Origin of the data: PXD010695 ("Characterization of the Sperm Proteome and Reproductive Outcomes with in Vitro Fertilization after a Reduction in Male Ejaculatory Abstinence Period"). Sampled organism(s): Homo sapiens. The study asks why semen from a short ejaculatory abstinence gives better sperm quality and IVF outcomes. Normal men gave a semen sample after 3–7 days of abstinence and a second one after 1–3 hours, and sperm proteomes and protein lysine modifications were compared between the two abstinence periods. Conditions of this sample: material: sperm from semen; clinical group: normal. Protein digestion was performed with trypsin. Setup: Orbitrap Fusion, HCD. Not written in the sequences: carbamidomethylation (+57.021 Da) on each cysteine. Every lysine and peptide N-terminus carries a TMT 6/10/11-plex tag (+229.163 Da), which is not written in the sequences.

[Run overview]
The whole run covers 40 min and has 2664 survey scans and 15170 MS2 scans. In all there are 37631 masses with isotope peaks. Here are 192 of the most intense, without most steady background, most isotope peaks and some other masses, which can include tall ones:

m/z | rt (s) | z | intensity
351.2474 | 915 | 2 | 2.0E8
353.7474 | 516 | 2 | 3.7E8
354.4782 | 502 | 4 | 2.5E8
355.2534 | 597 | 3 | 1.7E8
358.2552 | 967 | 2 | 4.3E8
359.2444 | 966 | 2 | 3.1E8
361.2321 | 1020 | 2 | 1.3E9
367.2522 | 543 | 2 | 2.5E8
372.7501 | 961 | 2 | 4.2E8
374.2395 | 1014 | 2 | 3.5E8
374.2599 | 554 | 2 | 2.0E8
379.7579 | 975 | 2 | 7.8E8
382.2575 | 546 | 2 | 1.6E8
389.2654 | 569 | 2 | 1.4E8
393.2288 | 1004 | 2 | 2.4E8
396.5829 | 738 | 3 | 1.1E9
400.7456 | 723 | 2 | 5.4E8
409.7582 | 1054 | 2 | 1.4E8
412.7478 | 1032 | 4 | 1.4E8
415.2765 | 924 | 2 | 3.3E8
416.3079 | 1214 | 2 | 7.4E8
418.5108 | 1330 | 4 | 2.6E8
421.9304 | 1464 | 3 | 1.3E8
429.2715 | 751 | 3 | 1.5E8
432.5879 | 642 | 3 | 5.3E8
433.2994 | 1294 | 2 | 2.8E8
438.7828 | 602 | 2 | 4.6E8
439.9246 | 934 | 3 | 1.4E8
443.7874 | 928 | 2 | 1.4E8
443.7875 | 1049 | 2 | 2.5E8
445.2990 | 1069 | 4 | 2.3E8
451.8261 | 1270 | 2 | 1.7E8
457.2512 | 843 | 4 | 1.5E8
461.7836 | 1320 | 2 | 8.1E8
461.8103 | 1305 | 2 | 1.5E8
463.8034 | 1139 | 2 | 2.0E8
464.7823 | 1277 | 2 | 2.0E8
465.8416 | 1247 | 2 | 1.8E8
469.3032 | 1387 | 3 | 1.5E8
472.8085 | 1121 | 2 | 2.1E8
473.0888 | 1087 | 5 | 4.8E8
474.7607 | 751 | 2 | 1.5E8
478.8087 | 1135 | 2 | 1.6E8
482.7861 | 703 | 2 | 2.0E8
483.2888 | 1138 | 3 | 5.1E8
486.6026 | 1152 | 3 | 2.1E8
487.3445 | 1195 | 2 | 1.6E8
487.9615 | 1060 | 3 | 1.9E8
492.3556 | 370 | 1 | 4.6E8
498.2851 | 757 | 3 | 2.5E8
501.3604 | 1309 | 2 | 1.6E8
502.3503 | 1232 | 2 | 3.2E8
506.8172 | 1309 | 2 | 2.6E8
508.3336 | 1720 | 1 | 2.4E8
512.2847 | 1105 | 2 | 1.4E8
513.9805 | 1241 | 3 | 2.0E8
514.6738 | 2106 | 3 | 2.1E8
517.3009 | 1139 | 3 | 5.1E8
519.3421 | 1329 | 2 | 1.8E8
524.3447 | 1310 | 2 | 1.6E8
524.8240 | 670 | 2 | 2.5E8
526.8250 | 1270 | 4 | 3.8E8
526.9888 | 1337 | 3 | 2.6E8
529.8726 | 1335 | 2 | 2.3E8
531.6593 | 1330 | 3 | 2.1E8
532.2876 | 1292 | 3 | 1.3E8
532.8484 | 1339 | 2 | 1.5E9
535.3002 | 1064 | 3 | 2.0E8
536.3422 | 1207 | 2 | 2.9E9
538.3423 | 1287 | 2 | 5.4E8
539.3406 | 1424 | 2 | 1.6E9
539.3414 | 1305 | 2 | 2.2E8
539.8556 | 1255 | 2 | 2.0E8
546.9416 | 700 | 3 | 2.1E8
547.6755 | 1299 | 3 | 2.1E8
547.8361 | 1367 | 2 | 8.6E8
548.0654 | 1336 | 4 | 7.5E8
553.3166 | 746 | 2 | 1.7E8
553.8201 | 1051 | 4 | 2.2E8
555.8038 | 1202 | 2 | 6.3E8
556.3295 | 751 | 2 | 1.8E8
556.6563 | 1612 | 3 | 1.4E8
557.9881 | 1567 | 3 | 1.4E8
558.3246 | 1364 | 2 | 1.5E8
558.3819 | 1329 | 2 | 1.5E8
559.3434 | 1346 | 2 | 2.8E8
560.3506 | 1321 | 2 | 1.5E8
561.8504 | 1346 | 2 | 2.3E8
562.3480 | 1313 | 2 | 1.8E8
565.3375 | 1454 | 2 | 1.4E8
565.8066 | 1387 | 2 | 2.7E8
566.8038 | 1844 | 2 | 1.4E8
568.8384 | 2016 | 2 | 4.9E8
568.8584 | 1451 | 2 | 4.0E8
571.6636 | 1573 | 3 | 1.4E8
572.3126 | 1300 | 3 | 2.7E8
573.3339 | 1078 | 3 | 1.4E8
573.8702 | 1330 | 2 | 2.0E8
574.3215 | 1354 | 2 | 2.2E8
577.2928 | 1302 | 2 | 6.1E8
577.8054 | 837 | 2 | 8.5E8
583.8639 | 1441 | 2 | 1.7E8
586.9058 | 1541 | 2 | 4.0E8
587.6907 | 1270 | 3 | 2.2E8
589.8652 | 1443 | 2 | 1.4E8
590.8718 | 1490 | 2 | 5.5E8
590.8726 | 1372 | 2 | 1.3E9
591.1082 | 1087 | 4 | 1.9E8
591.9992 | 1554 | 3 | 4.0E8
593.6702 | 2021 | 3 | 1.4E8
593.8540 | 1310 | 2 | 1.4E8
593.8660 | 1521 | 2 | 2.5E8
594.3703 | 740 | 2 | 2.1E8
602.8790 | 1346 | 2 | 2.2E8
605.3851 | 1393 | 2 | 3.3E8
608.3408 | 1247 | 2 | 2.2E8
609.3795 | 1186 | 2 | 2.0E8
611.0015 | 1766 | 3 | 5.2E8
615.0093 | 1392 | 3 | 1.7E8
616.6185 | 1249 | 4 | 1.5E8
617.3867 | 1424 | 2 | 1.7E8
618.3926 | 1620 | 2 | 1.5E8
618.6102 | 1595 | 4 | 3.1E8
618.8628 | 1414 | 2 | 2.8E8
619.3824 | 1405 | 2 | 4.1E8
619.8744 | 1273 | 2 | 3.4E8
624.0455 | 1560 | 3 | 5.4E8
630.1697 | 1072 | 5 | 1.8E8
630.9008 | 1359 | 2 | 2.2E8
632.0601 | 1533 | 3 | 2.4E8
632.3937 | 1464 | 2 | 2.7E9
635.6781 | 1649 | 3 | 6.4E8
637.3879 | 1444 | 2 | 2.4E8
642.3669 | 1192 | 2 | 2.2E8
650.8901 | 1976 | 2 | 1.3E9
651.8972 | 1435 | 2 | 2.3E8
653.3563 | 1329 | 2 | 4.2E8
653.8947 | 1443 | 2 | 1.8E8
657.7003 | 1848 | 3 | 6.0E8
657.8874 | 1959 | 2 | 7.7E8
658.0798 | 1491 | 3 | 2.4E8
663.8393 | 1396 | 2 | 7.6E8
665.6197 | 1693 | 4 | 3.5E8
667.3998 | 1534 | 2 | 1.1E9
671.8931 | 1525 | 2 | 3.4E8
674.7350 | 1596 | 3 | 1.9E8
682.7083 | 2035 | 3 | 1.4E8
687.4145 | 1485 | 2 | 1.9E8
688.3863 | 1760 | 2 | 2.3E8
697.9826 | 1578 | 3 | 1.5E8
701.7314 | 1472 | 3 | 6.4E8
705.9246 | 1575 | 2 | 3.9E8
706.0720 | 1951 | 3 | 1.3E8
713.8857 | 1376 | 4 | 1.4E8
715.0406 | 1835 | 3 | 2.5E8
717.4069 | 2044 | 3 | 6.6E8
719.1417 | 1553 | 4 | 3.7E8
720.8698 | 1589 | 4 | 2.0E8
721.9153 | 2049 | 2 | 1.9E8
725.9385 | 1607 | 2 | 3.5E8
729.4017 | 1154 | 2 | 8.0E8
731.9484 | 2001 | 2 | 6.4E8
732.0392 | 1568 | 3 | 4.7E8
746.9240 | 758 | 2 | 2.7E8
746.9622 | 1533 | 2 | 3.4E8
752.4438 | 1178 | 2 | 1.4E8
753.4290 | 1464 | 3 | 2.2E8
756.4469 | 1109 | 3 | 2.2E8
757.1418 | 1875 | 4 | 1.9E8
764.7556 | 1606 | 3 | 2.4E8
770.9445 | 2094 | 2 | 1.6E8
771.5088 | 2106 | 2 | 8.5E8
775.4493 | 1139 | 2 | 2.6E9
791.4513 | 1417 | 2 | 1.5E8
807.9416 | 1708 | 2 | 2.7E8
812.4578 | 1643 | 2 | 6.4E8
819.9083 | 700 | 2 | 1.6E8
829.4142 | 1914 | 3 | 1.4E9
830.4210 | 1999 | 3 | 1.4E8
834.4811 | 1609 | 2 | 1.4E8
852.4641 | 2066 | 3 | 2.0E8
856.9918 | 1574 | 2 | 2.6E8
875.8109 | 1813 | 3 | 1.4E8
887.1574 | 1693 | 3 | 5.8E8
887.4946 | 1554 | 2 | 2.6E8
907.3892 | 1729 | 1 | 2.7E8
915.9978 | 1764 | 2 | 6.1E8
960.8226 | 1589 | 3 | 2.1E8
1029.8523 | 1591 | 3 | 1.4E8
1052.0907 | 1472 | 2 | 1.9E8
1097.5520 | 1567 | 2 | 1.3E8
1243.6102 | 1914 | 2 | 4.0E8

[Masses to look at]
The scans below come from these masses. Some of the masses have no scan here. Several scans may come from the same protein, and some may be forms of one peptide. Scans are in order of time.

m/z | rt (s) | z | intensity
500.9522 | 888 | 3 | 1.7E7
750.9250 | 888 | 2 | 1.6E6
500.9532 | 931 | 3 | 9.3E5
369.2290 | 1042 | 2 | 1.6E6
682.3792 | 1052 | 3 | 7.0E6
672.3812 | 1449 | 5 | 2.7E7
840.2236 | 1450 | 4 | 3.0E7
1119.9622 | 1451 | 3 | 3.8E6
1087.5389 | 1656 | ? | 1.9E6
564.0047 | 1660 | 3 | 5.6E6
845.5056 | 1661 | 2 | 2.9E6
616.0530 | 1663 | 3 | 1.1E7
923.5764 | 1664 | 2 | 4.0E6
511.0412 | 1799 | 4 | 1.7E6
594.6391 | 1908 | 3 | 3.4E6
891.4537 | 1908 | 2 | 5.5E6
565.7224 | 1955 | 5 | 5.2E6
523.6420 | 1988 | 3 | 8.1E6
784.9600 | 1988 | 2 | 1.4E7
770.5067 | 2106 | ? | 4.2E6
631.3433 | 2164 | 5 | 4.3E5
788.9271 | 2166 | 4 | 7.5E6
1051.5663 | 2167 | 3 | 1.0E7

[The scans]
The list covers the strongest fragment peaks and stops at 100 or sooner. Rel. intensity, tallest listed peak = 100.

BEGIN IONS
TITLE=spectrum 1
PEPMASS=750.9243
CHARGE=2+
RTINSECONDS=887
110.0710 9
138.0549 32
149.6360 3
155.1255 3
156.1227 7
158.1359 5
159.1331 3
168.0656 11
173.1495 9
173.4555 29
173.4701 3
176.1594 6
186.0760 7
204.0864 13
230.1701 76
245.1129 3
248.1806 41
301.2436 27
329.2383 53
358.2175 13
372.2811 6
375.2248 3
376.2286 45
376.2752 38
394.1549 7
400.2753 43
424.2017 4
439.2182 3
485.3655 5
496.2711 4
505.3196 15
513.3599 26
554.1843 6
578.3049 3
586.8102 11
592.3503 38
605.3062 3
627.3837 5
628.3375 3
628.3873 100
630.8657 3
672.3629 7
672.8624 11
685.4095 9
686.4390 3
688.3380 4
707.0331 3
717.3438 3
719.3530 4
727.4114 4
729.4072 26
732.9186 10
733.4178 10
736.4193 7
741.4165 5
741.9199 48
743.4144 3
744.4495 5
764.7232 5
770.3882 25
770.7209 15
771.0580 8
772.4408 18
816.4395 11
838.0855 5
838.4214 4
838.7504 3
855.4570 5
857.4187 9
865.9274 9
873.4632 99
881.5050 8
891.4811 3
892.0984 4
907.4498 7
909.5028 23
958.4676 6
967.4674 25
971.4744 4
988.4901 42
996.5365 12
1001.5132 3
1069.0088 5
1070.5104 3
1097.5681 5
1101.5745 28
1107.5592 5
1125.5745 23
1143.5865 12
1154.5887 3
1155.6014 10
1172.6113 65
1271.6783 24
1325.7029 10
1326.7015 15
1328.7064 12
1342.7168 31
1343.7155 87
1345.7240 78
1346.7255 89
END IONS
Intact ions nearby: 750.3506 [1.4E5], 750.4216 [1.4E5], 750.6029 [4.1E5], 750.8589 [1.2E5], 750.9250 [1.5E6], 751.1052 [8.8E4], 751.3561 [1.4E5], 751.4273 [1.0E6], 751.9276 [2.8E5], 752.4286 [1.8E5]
Marked peaks:
y1 +K 376.28
y2 +E 505.32
y3 +S 592.35
y4 +H 729.41
y5 +S 816.44
y6 +G 873.46
y7 +N[Deamidated] 988.49
y8 +L 1101.57
y9 +A 1172.61
y9^2+ 586.81
b1 +V 329.24
b2 +A 400.28
b3 +L 513.36
b4 +N[Deamidated] 628.39
b5 +G 685.41
b6 +S 772.44
b7 +H 909.50
b8 +S 996.54
b9 +E 1125.57
y6-H2O 855.46
b7-H2O 891.48
b9-H2O 1107.56
a1 301.24
a2 372.28
a3 485.37
a6 744.45
a7 881.51
precursor-H2O^2+ 741.92
H immonium 110.07
intact tag 230.17
Top candidate: VALN[Deamidated]GSHSEK (confidence 99%)
From: Nuclear pore membrane glycoprotein 210-like (NUP210L, Q5VU65)

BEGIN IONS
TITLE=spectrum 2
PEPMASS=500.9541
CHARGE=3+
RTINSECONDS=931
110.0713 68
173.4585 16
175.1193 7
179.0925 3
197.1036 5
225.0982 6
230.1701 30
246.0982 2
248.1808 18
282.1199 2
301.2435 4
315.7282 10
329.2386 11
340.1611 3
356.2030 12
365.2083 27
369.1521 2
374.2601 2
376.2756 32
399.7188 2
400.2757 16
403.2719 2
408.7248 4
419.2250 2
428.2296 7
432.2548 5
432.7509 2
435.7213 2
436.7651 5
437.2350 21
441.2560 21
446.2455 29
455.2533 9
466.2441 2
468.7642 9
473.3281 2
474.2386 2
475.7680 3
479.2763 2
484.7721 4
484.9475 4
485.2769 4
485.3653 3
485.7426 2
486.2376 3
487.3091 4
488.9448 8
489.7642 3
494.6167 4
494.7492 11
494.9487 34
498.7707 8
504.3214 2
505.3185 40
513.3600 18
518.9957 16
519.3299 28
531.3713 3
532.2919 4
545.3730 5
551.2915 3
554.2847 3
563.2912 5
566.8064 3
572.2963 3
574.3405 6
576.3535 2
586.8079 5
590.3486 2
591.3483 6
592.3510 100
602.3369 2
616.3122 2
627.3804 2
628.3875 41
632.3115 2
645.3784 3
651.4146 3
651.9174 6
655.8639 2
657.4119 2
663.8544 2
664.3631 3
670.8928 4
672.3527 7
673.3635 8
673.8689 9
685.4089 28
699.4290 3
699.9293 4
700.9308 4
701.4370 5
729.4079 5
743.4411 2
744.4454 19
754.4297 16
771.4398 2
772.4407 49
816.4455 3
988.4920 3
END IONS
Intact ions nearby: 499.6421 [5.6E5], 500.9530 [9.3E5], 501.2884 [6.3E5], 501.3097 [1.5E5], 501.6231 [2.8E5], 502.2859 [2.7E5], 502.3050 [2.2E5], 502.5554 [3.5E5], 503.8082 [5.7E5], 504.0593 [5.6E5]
The same neutral mass as scan 1, in a different charge state. The peaks in common include that scan's b6, y1, y2, y3, y4, y5, y7 and y9^2+.
Marked peaks:
y1 +K 376.28
y2 +E 505.32
y3 +S 592.35
y4 +H 729.41
y4^2+ 365.21
y5 +S 816.45
y5^2+ 408.72
y6^2+ +G 437.24
y7 +N[Deamidated] 988.49
y7^2+ 494.75
y8^2+ +L 551.29
y9^2+ +A 586.81
b1 +V 329.24
b2 +A 400.28
b3 +L 513.36
b4 +N[Deamidated] 628.39
b5 +G 685.41
b6 +S 772.44
b7^2+ +H 455.25
b8^2+ +S 498.77
b9^2+ +E 563.29
y2-H2O 487.31
y3-H2O 574.34
y4-H2O^2+ 356.20
y5-H2O^2+ 399.72
y6-H2O^2+ 428.23
y7-H2O^2+ 485.74
y7-NH3^2+ 486.24
b6-H2O 754.43
b7-H2O^2+ 446.25
b8-H2O^2+ 489.76
b9-H2O^2+ 554.28
a1 301.24
a3 485.37
a5 657.41
a6 744.45
precursor-H2O^3+ 494.95
int(SH-CO) 197.10
int(SH) 225.10
int(GSH) 282.12
int(GSHS) 369.15
H immonium 110.07
intact tag 230.17
Top candidate: VALN[Deamidated]GSHSEK (confidence 99%)
From: Nuclear pore membrane glycoprotein 210-like (NUP210L, Q5VU65)

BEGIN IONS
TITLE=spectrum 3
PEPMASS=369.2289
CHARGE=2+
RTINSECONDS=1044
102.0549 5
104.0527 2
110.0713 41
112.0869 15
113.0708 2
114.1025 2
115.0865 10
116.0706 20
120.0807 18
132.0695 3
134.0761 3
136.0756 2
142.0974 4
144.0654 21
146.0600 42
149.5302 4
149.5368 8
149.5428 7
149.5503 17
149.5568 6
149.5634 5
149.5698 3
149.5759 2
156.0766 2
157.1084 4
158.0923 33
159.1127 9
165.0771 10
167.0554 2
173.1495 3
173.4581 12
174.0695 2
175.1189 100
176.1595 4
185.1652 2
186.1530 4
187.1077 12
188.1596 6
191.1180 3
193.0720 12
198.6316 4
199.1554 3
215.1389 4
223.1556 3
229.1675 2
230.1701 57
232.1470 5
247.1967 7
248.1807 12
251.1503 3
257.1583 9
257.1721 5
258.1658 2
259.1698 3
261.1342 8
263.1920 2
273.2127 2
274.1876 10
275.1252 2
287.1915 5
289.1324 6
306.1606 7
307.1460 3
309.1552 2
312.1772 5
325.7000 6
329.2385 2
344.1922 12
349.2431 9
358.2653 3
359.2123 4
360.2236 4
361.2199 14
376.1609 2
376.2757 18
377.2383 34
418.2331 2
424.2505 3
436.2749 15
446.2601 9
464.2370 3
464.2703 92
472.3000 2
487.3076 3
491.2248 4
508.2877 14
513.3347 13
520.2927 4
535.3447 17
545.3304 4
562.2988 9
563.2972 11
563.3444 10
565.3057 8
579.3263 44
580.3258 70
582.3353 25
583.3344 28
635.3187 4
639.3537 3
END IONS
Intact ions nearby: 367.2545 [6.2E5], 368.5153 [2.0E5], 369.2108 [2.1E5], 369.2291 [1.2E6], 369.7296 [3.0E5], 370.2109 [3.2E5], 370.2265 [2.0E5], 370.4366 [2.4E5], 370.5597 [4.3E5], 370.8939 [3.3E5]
Marked peaks: -
Top candidate: none found

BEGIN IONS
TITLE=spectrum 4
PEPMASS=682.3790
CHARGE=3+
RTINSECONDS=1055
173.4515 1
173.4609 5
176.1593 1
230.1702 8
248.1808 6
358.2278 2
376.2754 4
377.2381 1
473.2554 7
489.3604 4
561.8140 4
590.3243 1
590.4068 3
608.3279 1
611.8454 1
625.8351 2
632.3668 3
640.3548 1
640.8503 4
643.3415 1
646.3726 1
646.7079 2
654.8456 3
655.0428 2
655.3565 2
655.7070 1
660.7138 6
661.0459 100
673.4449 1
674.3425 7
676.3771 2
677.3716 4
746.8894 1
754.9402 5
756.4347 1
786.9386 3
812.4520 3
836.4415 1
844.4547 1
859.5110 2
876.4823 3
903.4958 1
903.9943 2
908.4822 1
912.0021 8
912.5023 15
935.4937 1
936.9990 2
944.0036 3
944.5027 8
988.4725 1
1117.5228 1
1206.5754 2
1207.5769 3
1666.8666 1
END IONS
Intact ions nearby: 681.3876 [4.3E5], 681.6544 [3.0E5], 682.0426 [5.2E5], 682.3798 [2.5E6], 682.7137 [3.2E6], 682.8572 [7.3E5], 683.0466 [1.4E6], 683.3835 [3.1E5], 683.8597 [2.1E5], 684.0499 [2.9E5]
Marked peaks:
y1 +K 376.28
y2 +L 489.36
y3 +T 590.41
y9^2+ 786.94
y10^2+ +D 844.45
b1 +Q 358.23
b2 +D 473.26
b5^2+ +YKE 561.81
b6^2+ +G 590.32
b7^2+ +E 654.85
y4-CH4SO 673.44
y6-CH4SO 859.51
y9-CH4SO^2+ 754.94
y10-CH4SO^2+ 812.45
a3 608.33
precursor-CH4SO^3+ 661.05
precursor-H2O^3+ 676.38
intact tag 230.17
Top candidate: QDYKEGEM[Oxidation]TLK (confidence 90%)
From: Proteasome subunit alpha type-4 (PSMA4, P25789)

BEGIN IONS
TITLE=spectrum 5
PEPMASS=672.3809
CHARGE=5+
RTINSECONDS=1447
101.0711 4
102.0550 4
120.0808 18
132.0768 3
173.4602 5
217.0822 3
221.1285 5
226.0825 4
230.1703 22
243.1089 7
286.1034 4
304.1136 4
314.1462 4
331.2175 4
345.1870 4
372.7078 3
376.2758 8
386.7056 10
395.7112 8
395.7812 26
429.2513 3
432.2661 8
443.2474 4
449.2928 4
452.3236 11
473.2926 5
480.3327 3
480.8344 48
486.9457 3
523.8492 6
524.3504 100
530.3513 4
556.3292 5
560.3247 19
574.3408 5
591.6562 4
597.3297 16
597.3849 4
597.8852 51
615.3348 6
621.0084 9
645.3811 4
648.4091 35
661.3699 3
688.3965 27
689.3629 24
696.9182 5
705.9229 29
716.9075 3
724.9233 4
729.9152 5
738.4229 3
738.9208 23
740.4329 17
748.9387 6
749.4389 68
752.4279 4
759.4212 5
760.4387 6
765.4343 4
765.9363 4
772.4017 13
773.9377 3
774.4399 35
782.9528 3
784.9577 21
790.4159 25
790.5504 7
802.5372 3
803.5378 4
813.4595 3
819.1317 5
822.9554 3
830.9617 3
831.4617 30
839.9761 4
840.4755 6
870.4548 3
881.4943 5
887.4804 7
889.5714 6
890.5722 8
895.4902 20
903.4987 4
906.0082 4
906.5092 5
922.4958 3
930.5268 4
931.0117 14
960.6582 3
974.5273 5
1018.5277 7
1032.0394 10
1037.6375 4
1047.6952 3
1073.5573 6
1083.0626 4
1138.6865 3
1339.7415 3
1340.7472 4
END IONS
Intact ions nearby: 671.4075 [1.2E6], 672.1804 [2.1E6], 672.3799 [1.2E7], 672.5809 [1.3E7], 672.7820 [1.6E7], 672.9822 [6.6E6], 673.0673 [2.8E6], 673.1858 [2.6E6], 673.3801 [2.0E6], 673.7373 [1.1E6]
Marked peaks:
y1 +K 376.28
y3 +GK 790.55
y3^2+ 395.78
y4^2+ +I 452.32
y5 +G 960.66
y5^2+ 480.83
y6 +S 1047.70
y6^2+ 524.35
y7^2+ +F 597.89
y8^2+ +T 648.41
y9^2+ +D 705.92
y10^2+ +S 749.44
y11^2+ +A 784.96
y13^2+ +NQ 906.01
y17^3+ 819.13
b1 +T 331.22
b2 +T 432.27
b3 +Q 560.32
b4 +E 689.36
b5 +T 790.42
b6 +I 903.50
b7 +D 1018.53
b8^2+ +K 688.40
b9^2+ +T 738.92
b10^2+ +A 774.44
b11^2+ +N 831.46
b12^2+ +Q 895.49
b13^2+ +A 931.01
b14^2+ +S 974.53
b15^2+ +D 1032.04
y9-H2O^2+ 696.92
y10-H2O^2+ 740.43
y12-H2O^2+ 839.98
y12-NH3^2+ 840.48
b5-H2O 772.40
b9-H2O^2+ 729.92
b10-H2O^2+ 765.43
b13-NH3^2+ 922.50
b16-H2O^2+ 1073.56
a4 661.37
int(DT) 217.08
int(NQ) 243.11
int(SDT-H2O) 286.10
int(SDT) 304.11
int(ANQ) 314.15
int(DK) 473.29
int(KTA) 530.35
int(DKT-H2O) 556.33
int(DKT) 574.34
int(DKTA) 645.38
Q immonium 101.07
E immonium 102.06
F immonium 120.08
intact tag 230.17
b10-H2O^2+ isotope 765.94
y13^2+ isotope 906.51
Top candidate: TTQETIDKTANQASDTFSGIGKK (confidence 99%)
From: Adipogenesis regulatory factor (ADIRF, Q15847)

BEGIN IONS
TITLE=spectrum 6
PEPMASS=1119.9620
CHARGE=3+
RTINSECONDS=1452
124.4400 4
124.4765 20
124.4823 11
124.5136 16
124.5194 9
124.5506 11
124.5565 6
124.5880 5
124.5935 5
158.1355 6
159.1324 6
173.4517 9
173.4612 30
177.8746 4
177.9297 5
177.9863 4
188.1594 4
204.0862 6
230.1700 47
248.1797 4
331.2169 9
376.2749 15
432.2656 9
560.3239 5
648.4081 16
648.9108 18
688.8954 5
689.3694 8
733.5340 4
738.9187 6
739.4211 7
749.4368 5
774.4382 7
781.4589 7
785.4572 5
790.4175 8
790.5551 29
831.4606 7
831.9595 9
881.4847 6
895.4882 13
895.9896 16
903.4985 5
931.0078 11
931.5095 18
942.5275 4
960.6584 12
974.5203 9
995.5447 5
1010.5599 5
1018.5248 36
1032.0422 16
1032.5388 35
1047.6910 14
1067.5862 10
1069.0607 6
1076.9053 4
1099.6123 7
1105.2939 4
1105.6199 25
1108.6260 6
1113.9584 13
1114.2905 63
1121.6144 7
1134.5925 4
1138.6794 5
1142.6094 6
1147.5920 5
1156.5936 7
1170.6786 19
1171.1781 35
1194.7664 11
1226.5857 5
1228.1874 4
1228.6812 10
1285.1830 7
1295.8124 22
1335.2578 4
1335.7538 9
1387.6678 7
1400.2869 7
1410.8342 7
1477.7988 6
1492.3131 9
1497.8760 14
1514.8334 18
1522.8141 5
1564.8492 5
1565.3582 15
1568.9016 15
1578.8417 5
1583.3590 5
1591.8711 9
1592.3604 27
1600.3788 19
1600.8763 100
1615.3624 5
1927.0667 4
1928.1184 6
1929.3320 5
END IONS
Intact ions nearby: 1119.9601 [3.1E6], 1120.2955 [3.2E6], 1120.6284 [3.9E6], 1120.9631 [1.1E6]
The same neutral mass as scan 5, at another charge and at about the same time. The peaks in common include that scan's b14^2+, b15^2+, y1, y3, y5, y6, y8^2+ and y10^2+.
Marked peaks:
y1 +K 376.27
y2 +K 733.53
y3 +G 790.56
y5 +GI 960.66
y6 +S 1047.69
y7 +F 1194.77
y8 +T 1295.81
y8^2+ 648.41
y9 +D 1410.83
y10 +S 1497.88
y10^2+ 749.44
y11 +A 1568.90
y16^2+ 1170.68
y17^2+ +D 1228.19
y19^2+ +TI 1335.26
b1 +T 331.22
b2 +T 432.27
b3 +Q 560.32
b4 +E 689.37
b5 +T 790.42
b6 +I 903.50
b7 +D 1018.52
b9^2+ +KT 738.92
b10^2+ +A 774.44
b11^2+ +N 831.46
b12^2+ +Q 895.49
b13^2+ +A 931.01
b14^2+ +S 974.52
b15^2+ +D 1032.04
precursor-H2O^3+ 1113.96
precursor-NH3^3+ 1114.29
intact tag 230.17
y8^2+ isotope 648.91
b9^2+ isotope 739.42
b11^2+ isotope 831.96
b12^2+ isotope 895.99
b13^2+ isotope 931.51
b15^2+ isotope 1032.54
y16^2+ isotope 1171.18
y17^2+ isotope 1228.68
y19^2+ isotope 1335.75
Top candidate: TTQETIDKTANQASDTFSGIGKK (confidence 99%)
From: Adipogenesis regulatory factor (ADIRF, Q15847)

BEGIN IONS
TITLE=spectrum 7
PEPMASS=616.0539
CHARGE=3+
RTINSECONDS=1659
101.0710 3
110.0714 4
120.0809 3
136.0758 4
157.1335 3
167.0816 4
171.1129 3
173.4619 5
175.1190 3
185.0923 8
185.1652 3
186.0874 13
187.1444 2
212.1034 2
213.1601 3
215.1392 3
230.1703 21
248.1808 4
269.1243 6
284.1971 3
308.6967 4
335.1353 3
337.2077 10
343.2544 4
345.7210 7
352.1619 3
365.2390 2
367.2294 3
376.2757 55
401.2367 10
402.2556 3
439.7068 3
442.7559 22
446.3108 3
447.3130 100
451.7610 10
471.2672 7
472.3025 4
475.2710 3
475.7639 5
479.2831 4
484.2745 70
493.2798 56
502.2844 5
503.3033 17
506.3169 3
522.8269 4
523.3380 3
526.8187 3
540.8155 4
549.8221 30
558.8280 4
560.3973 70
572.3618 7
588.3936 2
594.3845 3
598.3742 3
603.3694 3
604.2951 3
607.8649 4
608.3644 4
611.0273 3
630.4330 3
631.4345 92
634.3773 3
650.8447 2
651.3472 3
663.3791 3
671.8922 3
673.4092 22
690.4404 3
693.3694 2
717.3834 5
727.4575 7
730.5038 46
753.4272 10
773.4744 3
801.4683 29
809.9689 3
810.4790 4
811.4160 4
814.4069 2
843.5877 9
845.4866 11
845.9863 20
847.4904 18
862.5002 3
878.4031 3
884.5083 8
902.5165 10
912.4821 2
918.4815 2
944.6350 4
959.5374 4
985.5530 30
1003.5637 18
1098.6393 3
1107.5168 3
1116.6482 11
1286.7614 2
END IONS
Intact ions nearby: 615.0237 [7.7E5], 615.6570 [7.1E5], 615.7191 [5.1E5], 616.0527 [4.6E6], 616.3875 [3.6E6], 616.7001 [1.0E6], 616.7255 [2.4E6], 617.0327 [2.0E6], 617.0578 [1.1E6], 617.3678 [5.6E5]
Marked peaks:
y1 +K 376.28
y2 +A 447.31
y3 +I 560.40
y4 +A 631.43
y5 +V 730.50
y6 +L 843.59
y7 +T 944.64
y13^2+ 773.47
b2 +AT 402.26
b3 +T 503.30
b5 +IG 673.41
b6 +Q 801.47
b7 +T 902.52
b8 +T 1003.56
b9 +L 1116.65
b11 +VA 1286.76
b4-H2O 598.37
b7-H2O 884.51
b8-H2O 985.55
b9-H2O 1098.64
int(IG) 171.11
int(LV-CO) 185.17
int(GQ) 186.09
int(TI-CO) 187.14
int(LV) 213.16
int(TI) 215.14
int(LVA) 284.20
Q immonium 101.07
intact tag 230.17
Top candidate: ATTIGQTTLVAIAK (confidence 99%)
From: Nuclear pore membrane glycoprotein 210-like (NUP210L, Q5VU65)

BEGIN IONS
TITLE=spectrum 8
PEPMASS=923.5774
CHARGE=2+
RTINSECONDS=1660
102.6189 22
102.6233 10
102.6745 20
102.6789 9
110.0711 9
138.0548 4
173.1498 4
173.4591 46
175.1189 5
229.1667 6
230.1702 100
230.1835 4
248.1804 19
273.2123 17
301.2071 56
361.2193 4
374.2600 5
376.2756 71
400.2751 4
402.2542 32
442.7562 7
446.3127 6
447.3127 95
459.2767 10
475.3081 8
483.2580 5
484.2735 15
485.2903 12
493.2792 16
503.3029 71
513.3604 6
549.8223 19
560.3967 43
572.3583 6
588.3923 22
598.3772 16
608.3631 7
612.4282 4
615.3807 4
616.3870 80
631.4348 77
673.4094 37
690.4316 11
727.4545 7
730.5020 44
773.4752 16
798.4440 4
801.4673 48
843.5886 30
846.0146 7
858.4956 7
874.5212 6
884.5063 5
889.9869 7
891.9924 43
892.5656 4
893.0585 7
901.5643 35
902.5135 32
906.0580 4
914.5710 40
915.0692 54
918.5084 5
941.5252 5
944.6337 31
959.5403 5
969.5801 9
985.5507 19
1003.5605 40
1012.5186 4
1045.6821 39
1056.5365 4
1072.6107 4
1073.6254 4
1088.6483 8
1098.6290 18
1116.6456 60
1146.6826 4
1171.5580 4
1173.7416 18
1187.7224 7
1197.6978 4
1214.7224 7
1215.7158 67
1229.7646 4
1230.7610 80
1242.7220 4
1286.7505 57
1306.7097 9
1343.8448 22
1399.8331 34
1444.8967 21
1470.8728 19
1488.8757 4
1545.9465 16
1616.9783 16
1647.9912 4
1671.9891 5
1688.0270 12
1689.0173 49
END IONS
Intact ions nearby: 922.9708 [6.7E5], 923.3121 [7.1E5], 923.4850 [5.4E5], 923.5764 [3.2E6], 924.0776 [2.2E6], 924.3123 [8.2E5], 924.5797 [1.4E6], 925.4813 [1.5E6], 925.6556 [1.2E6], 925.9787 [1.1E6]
The same neutral mass as scan 7, in a different charge state and at about the same time. The peaks in common include scan 7's y1, y2, y3, y4, y5, y6, y7 and y13^2+.
Marked peaks:
y1 +K 376.28
y2 +A 447.31
y3 +I 560.40
y4 +A 631.43
y5 +V 730.50
y6 +L 843.59
y7 +T 944.63
y8 +T 1045.68
y9 +Q 1173.74
y10 +G 1230.76
y11 +I 1343.84
y12 +T 1444.90
y13 +T 1545.95
y13^2+ 773.48
b1 +A 301.21
b2 +T 402.25
b3 +T 503.30
b4 +I 616.39
b5 +G 673.41
b6 +Q 801.47
b7 +T 902.51
b8 +T 1003.56
b9 +L 1116.65
b10 +V 1215.72
b11 +A 1286.75
b12 +I 1399.83
b13 +A 1470.87
b3-H2O 485.29
b4-H2O 598.38
b7-H2O 884.51
b8-H2O 985.55
b9-H2O 1098.63
b10-H2O 1197.70
a1 273.21
a2 374.26
a3 475.31
a4 588.39
a7 874.52
a9 1088.65
a10 1187.72
precursor-H2O^2+ 914.57
precursor-NH3^2+ 915.07
intact tag 230.17
Top candidate: ATTIGQTTLVAIAK (confidence 99%)
From: Nuclear pore membrane glycoprotein 210-like (NUP210L, Q5VU65)

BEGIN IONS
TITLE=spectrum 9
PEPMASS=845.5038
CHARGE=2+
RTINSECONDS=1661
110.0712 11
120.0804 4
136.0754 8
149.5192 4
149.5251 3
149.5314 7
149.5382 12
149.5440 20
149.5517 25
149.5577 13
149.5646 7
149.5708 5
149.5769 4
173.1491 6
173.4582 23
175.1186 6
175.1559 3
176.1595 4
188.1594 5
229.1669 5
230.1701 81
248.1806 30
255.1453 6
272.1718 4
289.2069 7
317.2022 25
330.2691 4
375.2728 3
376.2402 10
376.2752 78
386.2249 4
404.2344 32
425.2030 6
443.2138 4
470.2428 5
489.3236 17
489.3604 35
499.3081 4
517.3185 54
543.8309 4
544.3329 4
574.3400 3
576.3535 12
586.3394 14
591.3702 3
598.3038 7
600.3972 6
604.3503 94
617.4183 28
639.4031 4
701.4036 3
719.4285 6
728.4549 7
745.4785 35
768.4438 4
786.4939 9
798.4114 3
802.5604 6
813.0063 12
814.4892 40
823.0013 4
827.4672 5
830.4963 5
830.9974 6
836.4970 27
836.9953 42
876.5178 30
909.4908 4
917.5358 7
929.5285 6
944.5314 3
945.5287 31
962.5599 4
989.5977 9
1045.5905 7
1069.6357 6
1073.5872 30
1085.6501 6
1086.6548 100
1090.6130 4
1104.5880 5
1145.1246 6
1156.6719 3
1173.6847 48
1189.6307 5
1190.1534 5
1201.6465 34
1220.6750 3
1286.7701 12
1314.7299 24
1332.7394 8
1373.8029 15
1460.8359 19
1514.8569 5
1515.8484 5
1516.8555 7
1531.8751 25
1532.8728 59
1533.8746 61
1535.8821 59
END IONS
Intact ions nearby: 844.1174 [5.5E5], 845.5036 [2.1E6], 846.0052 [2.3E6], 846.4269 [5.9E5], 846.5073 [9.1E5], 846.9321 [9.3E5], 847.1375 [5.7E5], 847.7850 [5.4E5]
Marked peaks:
y1 +K 376.28
y2 +I 489.36
y3 +Q 617.42
y4 +Q 745.48
y5 +M 876.52
y6 +L 989.60
y7 +P 1086.65
y7^2+ 543.83
y8 +S 1173.68
y9 +L 1286.77
y10 +S 1373.80
b1 +S 317.20
b2 +S 404.23
b3 +L 517.32
b4 +S 604.35
b5 +P 701.40
b6 +L 814.49
b7 +M 945.53
b8 +Q 1073.59
b9 +Q 1201.65
b10 +I 1314.73
y3-NH3 600.40
y4-NH3 728.45
y7-NH3 1069.64
b2-H2O 386.22
b3-H2O 499.31
b4-H2O 586.34
a1 289.21
a2 376.24
a3 489.32
a4 576.35
a6 786.49
a7 917.54
a8 1045.59
precursor-H2O^2+ 836.50
precursor-NH3^2+ 837.00
int(PLMQ) 470.24
int(PLMQQ) 598.30
intact tag 230.17
y7^2+ isotope 544.33
Top candidate: SSLSPLMQQIK (confidence 99%)
From: Dynein regulatory complex protein 10 (IQCD, Q96DY2)

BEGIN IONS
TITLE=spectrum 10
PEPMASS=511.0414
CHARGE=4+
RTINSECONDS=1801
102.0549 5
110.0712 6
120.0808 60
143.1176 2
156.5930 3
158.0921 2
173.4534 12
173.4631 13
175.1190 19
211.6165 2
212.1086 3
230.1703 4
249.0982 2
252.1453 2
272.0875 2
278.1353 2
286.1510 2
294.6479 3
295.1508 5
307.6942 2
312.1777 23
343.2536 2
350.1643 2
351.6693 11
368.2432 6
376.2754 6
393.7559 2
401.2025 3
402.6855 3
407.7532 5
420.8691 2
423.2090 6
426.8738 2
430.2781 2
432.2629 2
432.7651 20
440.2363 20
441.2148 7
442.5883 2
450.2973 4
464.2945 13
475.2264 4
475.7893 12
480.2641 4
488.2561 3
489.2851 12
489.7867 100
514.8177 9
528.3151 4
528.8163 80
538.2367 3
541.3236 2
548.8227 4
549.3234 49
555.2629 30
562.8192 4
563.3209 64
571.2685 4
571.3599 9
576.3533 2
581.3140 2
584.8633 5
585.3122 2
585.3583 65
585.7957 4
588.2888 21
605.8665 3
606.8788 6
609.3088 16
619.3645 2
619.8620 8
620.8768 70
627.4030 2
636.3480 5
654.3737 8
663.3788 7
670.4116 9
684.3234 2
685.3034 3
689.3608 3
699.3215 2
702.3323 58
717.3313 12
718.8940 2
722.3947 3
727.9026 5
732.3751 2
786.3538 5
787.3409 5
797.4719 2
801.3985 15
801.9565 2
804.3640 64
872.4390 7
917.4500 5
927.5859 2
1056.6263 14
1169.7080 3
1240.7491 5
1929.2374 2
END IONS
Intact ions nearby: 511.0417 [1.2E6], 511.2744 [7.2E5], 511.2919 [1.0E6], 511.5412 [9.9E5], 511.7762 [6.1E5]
Marked peaks:
y1 +R 175.12
y2 +H 312.18
y2^2+ 156.59
y3 +Q 440.24
y4 +D 555.26
y4^2+ 278.14
y5 +F 702.33
y5^2+ 351.67
y6 +V 801.40
y6^2+ 401.20
y7 +A 872.44
b1 +L 343.25
b3^2+ +RD 307.69
b5^2+ +TV 407.75
b6 +L 927.59
b6^2+ 464.29
b7 +E 1056.63
b7^2+ 528.82
b8 +L 1169.71
b8^2+ 585.36
b9 +A 1240.75
b9^2+ 620.88
b10^2+ +V 670.41
y1-NH3 158.09
y2-NH3 295.15
y3-NH3 423.21
y3-NH3^2+ 212.11
y4-NH3 538.24
y5-H2O 684.32
y5-NH3 685.30
b5-NH3 797.47
b8-H2O^2+ 576.35
E immonium 102.05
H immonium 110.07
F immonium 120.08
intact tag 230.17
Top candidate: LRDTVLELAVFDQHR (confidence 99%)
From: Nuclear pore membrane glycoprotein 210-like (NUP210L, Q5VU65)

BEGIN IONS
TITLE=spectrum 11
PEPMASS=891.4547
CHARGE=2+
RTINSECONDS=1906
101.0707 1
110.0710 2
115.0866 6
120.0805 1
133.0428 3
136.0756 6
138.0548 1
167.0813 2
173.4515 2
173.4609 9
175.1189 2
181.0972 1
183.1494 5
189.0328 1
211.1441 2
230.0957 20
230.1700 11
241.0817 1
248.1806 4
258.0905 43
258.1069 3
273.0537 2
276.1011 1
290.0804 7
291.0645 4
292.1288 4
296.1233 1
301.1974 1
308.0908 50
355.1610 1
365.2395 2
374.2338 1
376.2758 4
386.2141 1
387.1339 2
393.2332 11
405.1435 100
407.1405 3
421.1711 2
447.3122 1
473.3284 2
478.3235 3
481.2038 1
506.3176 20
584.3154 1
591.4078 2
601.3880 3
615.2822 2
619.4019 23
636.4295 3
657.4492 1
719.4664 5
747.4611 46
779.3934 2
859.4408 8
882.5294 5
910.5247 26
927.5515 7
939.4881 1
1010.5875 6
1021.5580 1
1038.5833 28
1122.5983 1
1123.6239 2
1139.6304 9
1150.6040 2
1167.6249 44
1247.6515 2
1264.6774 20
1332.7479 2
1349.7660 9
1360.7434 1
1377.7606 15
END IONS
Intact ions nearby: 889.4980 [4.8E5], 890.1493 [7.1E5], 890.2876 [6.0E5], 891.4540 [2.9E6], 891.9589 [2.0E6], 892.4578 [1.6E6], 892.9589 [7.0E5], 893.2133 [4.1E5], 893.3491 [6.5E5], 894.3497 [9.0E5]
Marked peaks:
y2 +CE 308.09
y3 +P 405.14
y5 +PI 615.28
b1 +Y 393.23
b2 +L 506.32
b3 +L 619.40
b4 +Q 747.46
b5 +Y 910.52
b6 +Q 1038.58
b7 +E 1167.62
b8 +P 1264.68
b9 +I 1377.76
y2-H2O 290.08
y3-H2O 387.13
b3-H2O 601.39
b6-NH3 1021.56
b7-NH3 1150.60
b8-NH3 1247.65
b9-NH3 1360.74
a1 365.24
a2 478.32
a3 591.41
a4 719.47
a5 882.53
a6 1010.59
a7 1139.63
a9 1349.77
int(PI-CO) 183.15
int(PI) 211.14
int(PC-CO) 230.10
int(PC) 258.09
int(QE) 258.11
int(QY) 292.13
int(QEP) 355.16
int(YQE) 421.17
Q immonium 101.07
C(cam) immonium 133.04
Y immonium 136.08
intact tag 230.17
Top candidate: YLLQYQEPIPCE (confidence 99%)
From: Proteasome subunit alpha type-4 (PSMA4, P25789)

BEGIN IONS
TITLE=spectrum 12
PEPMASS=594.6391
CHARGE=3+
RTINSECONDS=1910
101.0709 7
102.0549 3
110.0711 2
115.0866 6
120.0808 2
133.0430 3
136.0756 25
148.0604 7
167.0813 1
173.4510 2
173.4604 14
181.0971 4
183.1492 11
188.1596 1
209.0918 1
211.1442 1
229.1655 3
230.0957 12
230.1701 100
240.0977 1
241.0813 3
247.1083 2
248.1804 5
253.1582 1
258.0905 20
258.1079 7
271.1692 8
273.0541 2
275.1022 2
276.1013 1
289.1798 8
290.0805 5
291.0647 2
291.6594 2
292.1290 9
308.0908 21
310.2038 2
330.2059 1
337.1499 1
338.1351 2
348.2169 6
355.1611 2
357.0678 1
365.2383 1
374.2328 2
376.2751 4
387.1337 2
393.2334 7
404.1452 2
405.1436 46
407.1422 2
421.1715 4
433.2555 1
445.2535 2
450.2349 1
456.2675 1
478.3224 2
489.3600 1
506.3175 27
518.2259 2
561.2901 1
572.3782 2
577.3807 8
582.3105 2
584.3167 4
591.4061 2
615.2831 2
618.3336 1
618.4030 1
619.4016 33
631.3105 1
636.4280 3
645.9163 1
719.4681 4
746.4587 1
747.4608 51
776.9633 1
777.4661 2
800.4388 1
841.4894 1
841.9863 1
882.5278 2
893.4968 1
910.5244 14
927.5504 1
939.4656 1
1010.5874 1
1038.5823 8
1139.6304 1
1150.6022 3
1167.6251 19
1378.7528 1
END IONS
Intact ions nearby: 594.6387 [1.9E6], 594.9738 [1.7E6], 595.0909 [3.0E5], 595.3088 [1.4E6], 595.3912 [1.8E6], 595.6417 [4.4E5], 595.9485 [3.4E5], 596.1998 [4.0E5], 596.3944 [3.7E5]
The same neutral mass as scan 11, at another charge and at about the same time. Shared peaks include scan 11's b3, b4, b5, b6, b7, y2, y3 and y5.
Marked peaks:
y1 +E 148.06
y2 +C 308.09
y3 +P 405.14
y4 +I 518.23
y5 +P 615.28
b1 +Y 393.23
b2 +L 506.32
b3 +L 619.40
b4 +Q 747.46
b5 +Y 910.52
b6 +Q 1038.58
b7 +E 1167.63
y2-H2O 290.08
y3-H2O 387.13
b5-NH3 893.50
b7-NH3 1150.60
a1 365.24
a2 478.32
a3 591.41
a4 719.47
a5 882.53
a6 1010.59
a7 1139.63
int(PI-CO) 183.15
int(PI) 211.14
int(PC-CO) 230.10
int(QE-H2O) 240.10
int(PC) 258.09
int(QE) 258.11
int(QY) 292.13
int(QEP-H2O) 337.15
int(QEP) 355.16
int(YQE) 421.17
Q immonium 101.07
E immonium 102.05
C(cam) immonium 133.04
Y immonium 136.08
intact tag 230.17
Top candidate: YLLQYQEPIPCE (confidence 99%)
From: Proteasome subunit alpha type-4 (PSMA4, P25789)

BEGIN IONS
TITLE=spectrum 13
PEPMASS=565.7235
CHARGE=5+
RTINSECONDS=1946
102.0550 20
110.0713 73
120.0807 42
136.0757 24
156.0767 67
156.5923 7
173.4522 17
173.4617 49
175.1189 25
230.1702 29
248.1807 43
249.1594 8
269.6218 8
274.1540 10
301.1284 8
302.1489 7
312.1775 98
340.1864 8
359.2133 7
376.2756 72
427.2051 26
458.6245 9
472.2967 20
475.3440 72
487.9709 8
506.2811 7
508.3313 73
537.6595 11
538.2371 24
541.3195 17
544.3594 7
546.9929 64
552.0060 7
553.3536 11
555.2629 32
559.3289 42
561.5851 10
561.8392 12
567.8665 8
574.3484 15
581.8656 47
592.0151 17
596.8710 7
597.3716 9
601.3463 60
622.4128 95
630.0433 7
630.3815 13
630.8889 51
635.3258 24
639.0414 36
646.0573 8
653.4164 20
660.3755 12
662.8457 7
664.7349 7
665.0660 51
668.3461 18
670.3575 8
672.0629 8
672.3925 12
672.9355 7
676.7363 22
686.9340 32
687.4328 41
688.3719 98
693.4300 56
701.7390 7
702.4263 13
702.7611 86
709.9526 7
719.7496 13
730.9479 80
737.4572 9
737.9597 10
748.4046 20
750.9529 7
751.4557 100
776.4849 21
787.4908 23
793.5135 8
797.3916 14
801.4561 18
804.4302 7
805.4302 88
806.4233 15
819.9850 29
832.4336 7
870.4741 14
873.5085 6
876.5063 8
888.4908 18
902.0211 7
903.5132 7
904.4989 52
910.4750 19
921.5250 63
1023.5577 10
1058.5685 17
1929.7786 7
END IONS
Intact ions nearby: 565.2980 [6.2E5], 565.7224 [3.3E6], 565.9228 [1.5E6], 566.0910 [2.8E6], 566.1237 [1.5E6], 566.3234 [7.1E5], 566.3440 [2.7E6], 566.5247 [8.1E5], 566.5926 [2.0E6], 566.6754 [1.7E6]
Marked peaks:
y1 +R 175.12
y2 +H 312.18
y2^2+ 156.59
y3 +D 427.21
y4 +Q 555.26
y5 +L 668.35
y6 +E 797.39
y7 +L 910.48
y8 +I 1023.56
b3 +VTE 559.33
b5^2+ +VK 508.33
b6^2+ +F 581.87
b8^2+ +PL 686.93
b9^2+ +E 751.46
b10^2+ +H 819.99
b10^3+ 546.99
b11^3+ +Y 601.35
b12^3+ +I 639.04
b13^3+ +L 676.74
b14^3+ +E 719.75
y4-NH3 538.24
y4-NH3^2+ 269.62
b3-H2O 541.32
int(PLE) 340.19
E immonium 102.06
H immonium 110.07
F immonium 120.08
Y immonium 136.08
intact tag 230.17
b8^2+ isotope 687.43
Top candidate: VTEVKFPLEHYILELQDHR (confidence 99%)
From: Nuclear pore membrane glycoprotein 210-like (NUP210L, Q5VU65)

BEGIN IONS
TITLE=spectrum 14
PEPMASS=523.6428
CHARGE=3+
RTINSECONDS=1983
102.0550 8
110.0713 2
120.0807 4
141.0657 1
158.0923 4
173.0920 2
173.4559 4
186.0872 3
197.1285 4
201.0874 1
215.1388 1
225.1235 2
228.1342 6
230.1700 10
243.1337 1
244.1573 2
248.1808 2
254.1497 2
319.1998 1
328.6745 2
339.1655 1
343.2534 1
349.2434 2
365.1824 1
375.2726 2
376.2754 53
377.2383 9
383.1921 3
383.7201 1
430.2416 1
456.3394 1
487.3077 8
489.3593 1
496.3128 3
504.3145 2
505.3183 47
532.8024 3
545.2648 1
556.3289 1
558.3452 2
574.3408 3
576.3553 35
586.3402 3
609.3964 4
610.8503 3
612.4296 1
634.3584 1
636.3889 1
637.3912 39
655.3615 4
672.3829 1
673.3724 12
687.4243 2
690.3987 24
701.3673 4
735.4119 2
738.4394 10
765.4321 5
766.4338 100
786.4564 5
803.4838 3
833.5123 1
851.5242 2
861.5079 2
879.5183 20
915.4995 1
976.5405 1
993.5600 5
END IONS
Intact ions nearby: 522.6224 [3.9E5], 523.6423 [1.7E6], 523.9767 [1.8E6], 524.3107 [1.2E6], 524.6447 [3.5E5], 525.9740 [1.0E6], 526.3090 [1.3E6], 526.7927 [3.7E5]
Marked peaks:
y1 +K 376.28
y2 +E 505.32
y3 +A 576.36
y4 +N 690.40
y5 +L 803.48
b1 +F 377.24
b3 +FL 637.39
b4 +E 766.43
b5 +L 879.52
b6 +N 993.56
y2-H2O 487.31
y2-H2O^2+ 244.16
y3-H2O 558.35
y4-H2O 672.38
y4-NH3 673.37
y5-NH3 786.46
y6-NH3 915.50
b5-H2O 861.51
b6-NH3 976.54
a1 349.24
a2 496.31
a3 609.40
a4 738.44
a5 851.52
int(NA-CO) 158.09
int(AE-CO) 173.09
int(NA) 186.09
int(AE) 201.09
int(LE-CO) 215.14
int(LE-H2O) 225.12
int(LN) 228.13
int(LE) 243.13
E immonium 102.06
F immonium 120.08
intact tag 230.17
Top candidate: FFLELNAEK (confidence 99%)
From: Nuclear pore membrane glycoprotein 210-like (NUP210L, Q5VU65)

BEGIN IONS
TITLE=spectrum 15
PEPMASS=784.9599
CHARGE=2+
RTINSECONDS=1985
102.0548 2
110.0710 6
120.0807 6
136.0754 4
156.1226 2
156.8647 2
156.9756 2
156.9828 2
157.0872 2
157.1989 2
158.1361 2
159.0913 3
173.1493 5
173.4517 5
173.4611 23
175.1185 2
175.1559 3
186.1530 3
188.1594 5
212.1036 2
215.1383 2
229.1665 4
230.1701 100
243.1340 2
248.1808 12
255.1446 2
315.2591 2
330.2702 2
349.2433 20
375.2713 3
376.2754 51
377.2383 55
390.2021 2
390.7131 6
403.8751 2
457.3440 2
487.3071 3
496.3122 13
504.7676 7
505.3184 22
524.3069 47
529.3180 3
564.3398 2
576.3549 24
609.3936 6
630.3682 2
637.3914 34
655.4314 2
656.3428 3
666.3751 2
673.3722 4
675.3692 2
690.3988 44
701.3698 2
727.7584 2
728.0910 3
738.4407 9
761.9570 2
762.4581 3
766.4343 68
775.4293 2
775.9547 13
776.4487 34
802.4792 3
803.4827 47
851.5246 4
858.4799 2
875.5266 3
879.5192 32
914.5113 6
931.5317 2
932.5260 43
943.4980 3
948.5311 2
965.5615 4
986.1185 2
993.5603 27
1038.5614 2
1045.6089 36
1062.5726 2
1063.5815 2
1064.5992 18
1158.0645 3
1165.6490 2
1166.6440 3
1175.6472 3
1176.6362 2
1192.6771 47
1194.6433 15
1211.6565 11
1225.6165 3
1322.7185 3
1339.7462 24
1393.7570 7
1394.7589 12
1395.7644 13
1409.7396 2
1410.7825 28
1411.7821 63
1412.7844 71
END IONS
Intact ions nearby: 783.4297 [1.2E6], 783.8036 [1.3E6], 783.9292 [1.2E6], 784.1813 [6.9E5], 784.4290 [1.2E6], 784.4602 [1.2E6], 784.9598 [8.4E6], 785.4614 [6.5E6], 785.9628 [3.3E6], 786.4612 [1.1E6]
Same neutral mass as scan 14, in a different charge state and at about the same time. The peaks in common include that scan's b4, b5, b6, y1, y2, y3, y4 and y5.
Marked peaks:
y1 +K 376.28
y2 +E 505.32
y3 +A 576.35
y4 +N 690.40
y5 +L 803.48
y6 +E 932.53
y7 +L 1045.61
y8 +F 1192.68
b1 +F 377.24
b2 +F 524.31
b3 +L 637.39
b4 +E 766.43
b5 +L 879.52
b6 +N 993.56
b7 +A 1064.60
y2-H2O 487.31
y4-NH3 673.37
y6-H2O 914.51
a1 349.24
a2 496.31
a3 609.39
a4 738.44
a5 851.52
a6 965.56
precursor-H2O^2+ 775.95
precursor-NH3^2+ 776.45
int(LE-CO) 215.14
int(LE) 243.13
int(FLE) 390.20
E immonium 102.05
F immonium 120.08
intact tag 230.17
Top candidate: FFLELNAEK (confidence 99%)
From: Nuclear pore membrane glycoprotein 210-like (NUP210L, Q5VU65)

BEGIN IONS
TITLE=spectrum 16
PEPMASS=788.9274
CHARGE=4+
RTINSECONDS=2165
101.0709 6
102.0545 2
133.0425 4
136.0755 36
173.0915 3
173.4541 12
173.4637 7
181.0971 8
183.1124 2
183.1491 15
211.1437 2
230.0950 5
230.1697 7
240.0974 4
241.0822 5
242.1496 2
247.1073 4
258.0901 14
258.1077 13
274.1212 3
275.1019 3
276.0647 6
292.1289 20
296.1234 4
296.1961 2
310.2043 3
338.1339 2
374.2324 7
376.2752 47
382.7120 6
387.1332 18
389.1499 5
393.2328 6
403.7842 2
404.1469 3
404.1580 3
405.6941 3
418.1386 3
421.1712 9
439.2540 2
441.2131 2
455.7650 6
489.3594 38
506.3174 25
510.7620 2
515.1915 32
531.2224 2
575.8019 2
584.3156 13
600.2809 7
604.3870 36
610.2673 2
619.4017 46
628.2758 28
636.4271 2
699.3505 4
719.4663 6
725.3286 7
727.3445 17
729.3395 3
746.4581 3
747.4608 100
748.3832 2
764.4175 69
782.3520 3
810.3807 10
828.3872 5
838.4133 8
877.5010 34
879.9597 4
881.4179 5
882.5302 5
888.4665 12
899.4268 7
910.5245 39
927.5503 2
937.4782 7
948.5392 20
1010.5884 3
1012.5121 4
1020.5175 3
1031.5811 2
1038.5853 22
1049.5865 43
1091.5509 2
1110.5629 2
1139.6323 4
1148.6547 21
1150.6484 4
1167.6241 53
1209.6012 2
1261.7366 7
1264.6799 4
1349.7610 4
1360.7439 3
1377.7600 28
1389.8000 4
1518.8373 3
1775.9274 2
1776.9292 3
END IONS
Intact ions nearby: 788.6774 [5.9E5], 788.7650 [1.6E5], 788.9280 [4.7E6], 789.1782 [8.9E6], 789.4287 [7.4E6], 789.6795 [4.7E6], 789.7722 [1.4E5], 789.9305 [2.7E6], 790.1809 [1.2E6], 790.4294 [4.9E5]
Against scan 12, this peptide measures about 1370.79 Da heavier. Recurring here: that scan's b1, b2, b3, b4, b5, b6 and b7. Shifted by that mass: scan 12's y1 to 1518.84 (y11 here), y3 to 1775.93 (y13 here).
Marked peaks:
y1 +K 376.28
y2 +I 489.36
y3 +D 604.39
y4 +C 764.42
y4^2+ 382.71
y5 +L 877.50
y5^2+ 439.25
y6 +A 948.54
y7 +T 1049.59
y8 +V 1148.65
y9 +L 1261.74
y10 +Q 1389.80
y11 +E 1518.84
y13 +PC 1775.93
y13^2+ 888.47
b1 +Y 393.23
b2 +L 506.32
b3 +L 619.40
b4 +Q 747.46
b5 +Y 910.52
b6 +Q 1038.59
b7 +E 1167.62
b8 +P 1264.68
b9 +I 1377.76
y7-H2O 1031.58
y13-NH3^2+ 879.96
b9-NH3 1360.74
a4 719.47
a5 882.53
a6 1010.59
a7 1139.63
a9 1349.76
int(TA) 173.09
int(PI-CO) 183.15
int(PI) 211.14
int(PC-CO) 230.10
int(QE-H2O) 240.10
int(LQ) 242.15
int(PC) 258.09
int(QE) 258.11
int(LC) 274.12
int(CD) 276.06
int(QY) 292.13
int(PCE) 387.13
int(LCD) 389.15
int(CEQ) 418.14
int(YQE) 421.17
int(PCEQ) 515.19
int(CEQL) 531.22
int(PCEQL) 628.28
int(PIPCEQ) 725.33
int(PCEQLV) 727.34
Q immonium 101.07
E immonium 102.05
C(cam) immonium 133.04
Y immonium 136.08
intact tag 230.17
y13 isotope 1776.93
Top candidate: YLLQYQEPIPCEQLVTALCDIK (confidence 99%)
From: Proteasome subunit alpha type-4 (PSMA4, P25789)

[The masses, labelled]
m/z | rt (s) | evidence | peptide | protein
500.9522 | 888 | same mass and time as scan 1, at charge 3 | VALN[Deamidated]GSHSEK | NUP210L
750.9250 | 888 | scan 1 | VALN[Deamidated]GSHSEK | NUP210L
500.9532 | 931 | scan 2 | VALN[Deamidated]GSHSEK | NUP210L
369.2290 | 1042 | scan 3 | unlabelled | -
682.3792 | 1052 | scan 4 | QDYKEGEM[Oxidation]TLK | PSMA4
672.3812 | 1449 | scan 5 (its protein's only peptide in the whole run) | TTQETIDKTANQASDTFSGIGKK | ADIRF (rests on one peptide)
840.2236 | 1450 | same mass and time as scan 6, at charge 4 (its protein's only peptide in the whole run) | TTQETIDKTANQASDTFSGIGKK | ADIRF (rests on one peptide)
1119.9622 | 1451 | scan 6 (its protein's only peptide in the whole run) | TTQETIDKTANQASDTFSGIGKK | ADIRF (rests on one peptide)
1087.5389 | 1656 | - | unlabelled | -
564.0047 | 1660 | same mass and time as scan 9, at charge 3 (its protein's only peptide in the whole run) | SSLSPLMQQIK | IQCD (rests on one peptide)
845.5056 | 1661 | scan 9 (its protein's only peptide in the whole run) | SSLSPLMQQIK | IQCD (rests on one peptide)
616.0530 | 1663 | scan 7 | ATTIGQTTLVAIAK | NUP210L
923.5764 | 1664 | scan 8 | ATTIGQTTLVAIAK | NUP210L
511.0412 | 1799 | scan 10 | LRDTVLELAVFDQHR | NUP210L
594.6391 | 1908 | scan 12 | YLLQYQEPIPCE | PSMA4
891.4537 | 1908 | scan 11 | YLLQYQEPIPCE | PSMA4
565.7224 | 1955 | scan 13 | VTEVKFPLEHYILELQDHR | NUP210L
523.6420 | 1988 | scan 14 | FFLELNAEK | NUP210L
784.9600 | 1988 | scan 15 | FFLELNAEK | NUP210L
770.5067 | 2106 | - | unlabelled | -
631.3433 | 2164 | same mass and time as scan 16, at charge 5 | YLLQYQEPIPCEQLVTALCDIK | PSMA4
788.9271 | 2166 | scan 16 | YLLQYQEPIPCEQLVTALCDIK | PSMA4
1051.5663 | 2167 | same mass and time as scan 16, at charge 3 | YLLQYQEPIPCEQLVTALCDIK | PSMA4

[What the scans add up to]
- Scans 1, 2, 7, 8, 10, 13, 14 and 15: 5 peptides of Nuclear pore membrane glycoprotein 210-like (NUP210L, Q5VU65). These scans cover residues 282-310, 689-697, 793-807 and 1052-1065 of its 1888 residues.
- Scans 4, 11, 12 and 16: 3 peptides of Proteasome subunit alpha type-4 (PSMA4, P25789). These scans cover residues 97-118 and 177-187 of its 261 residues.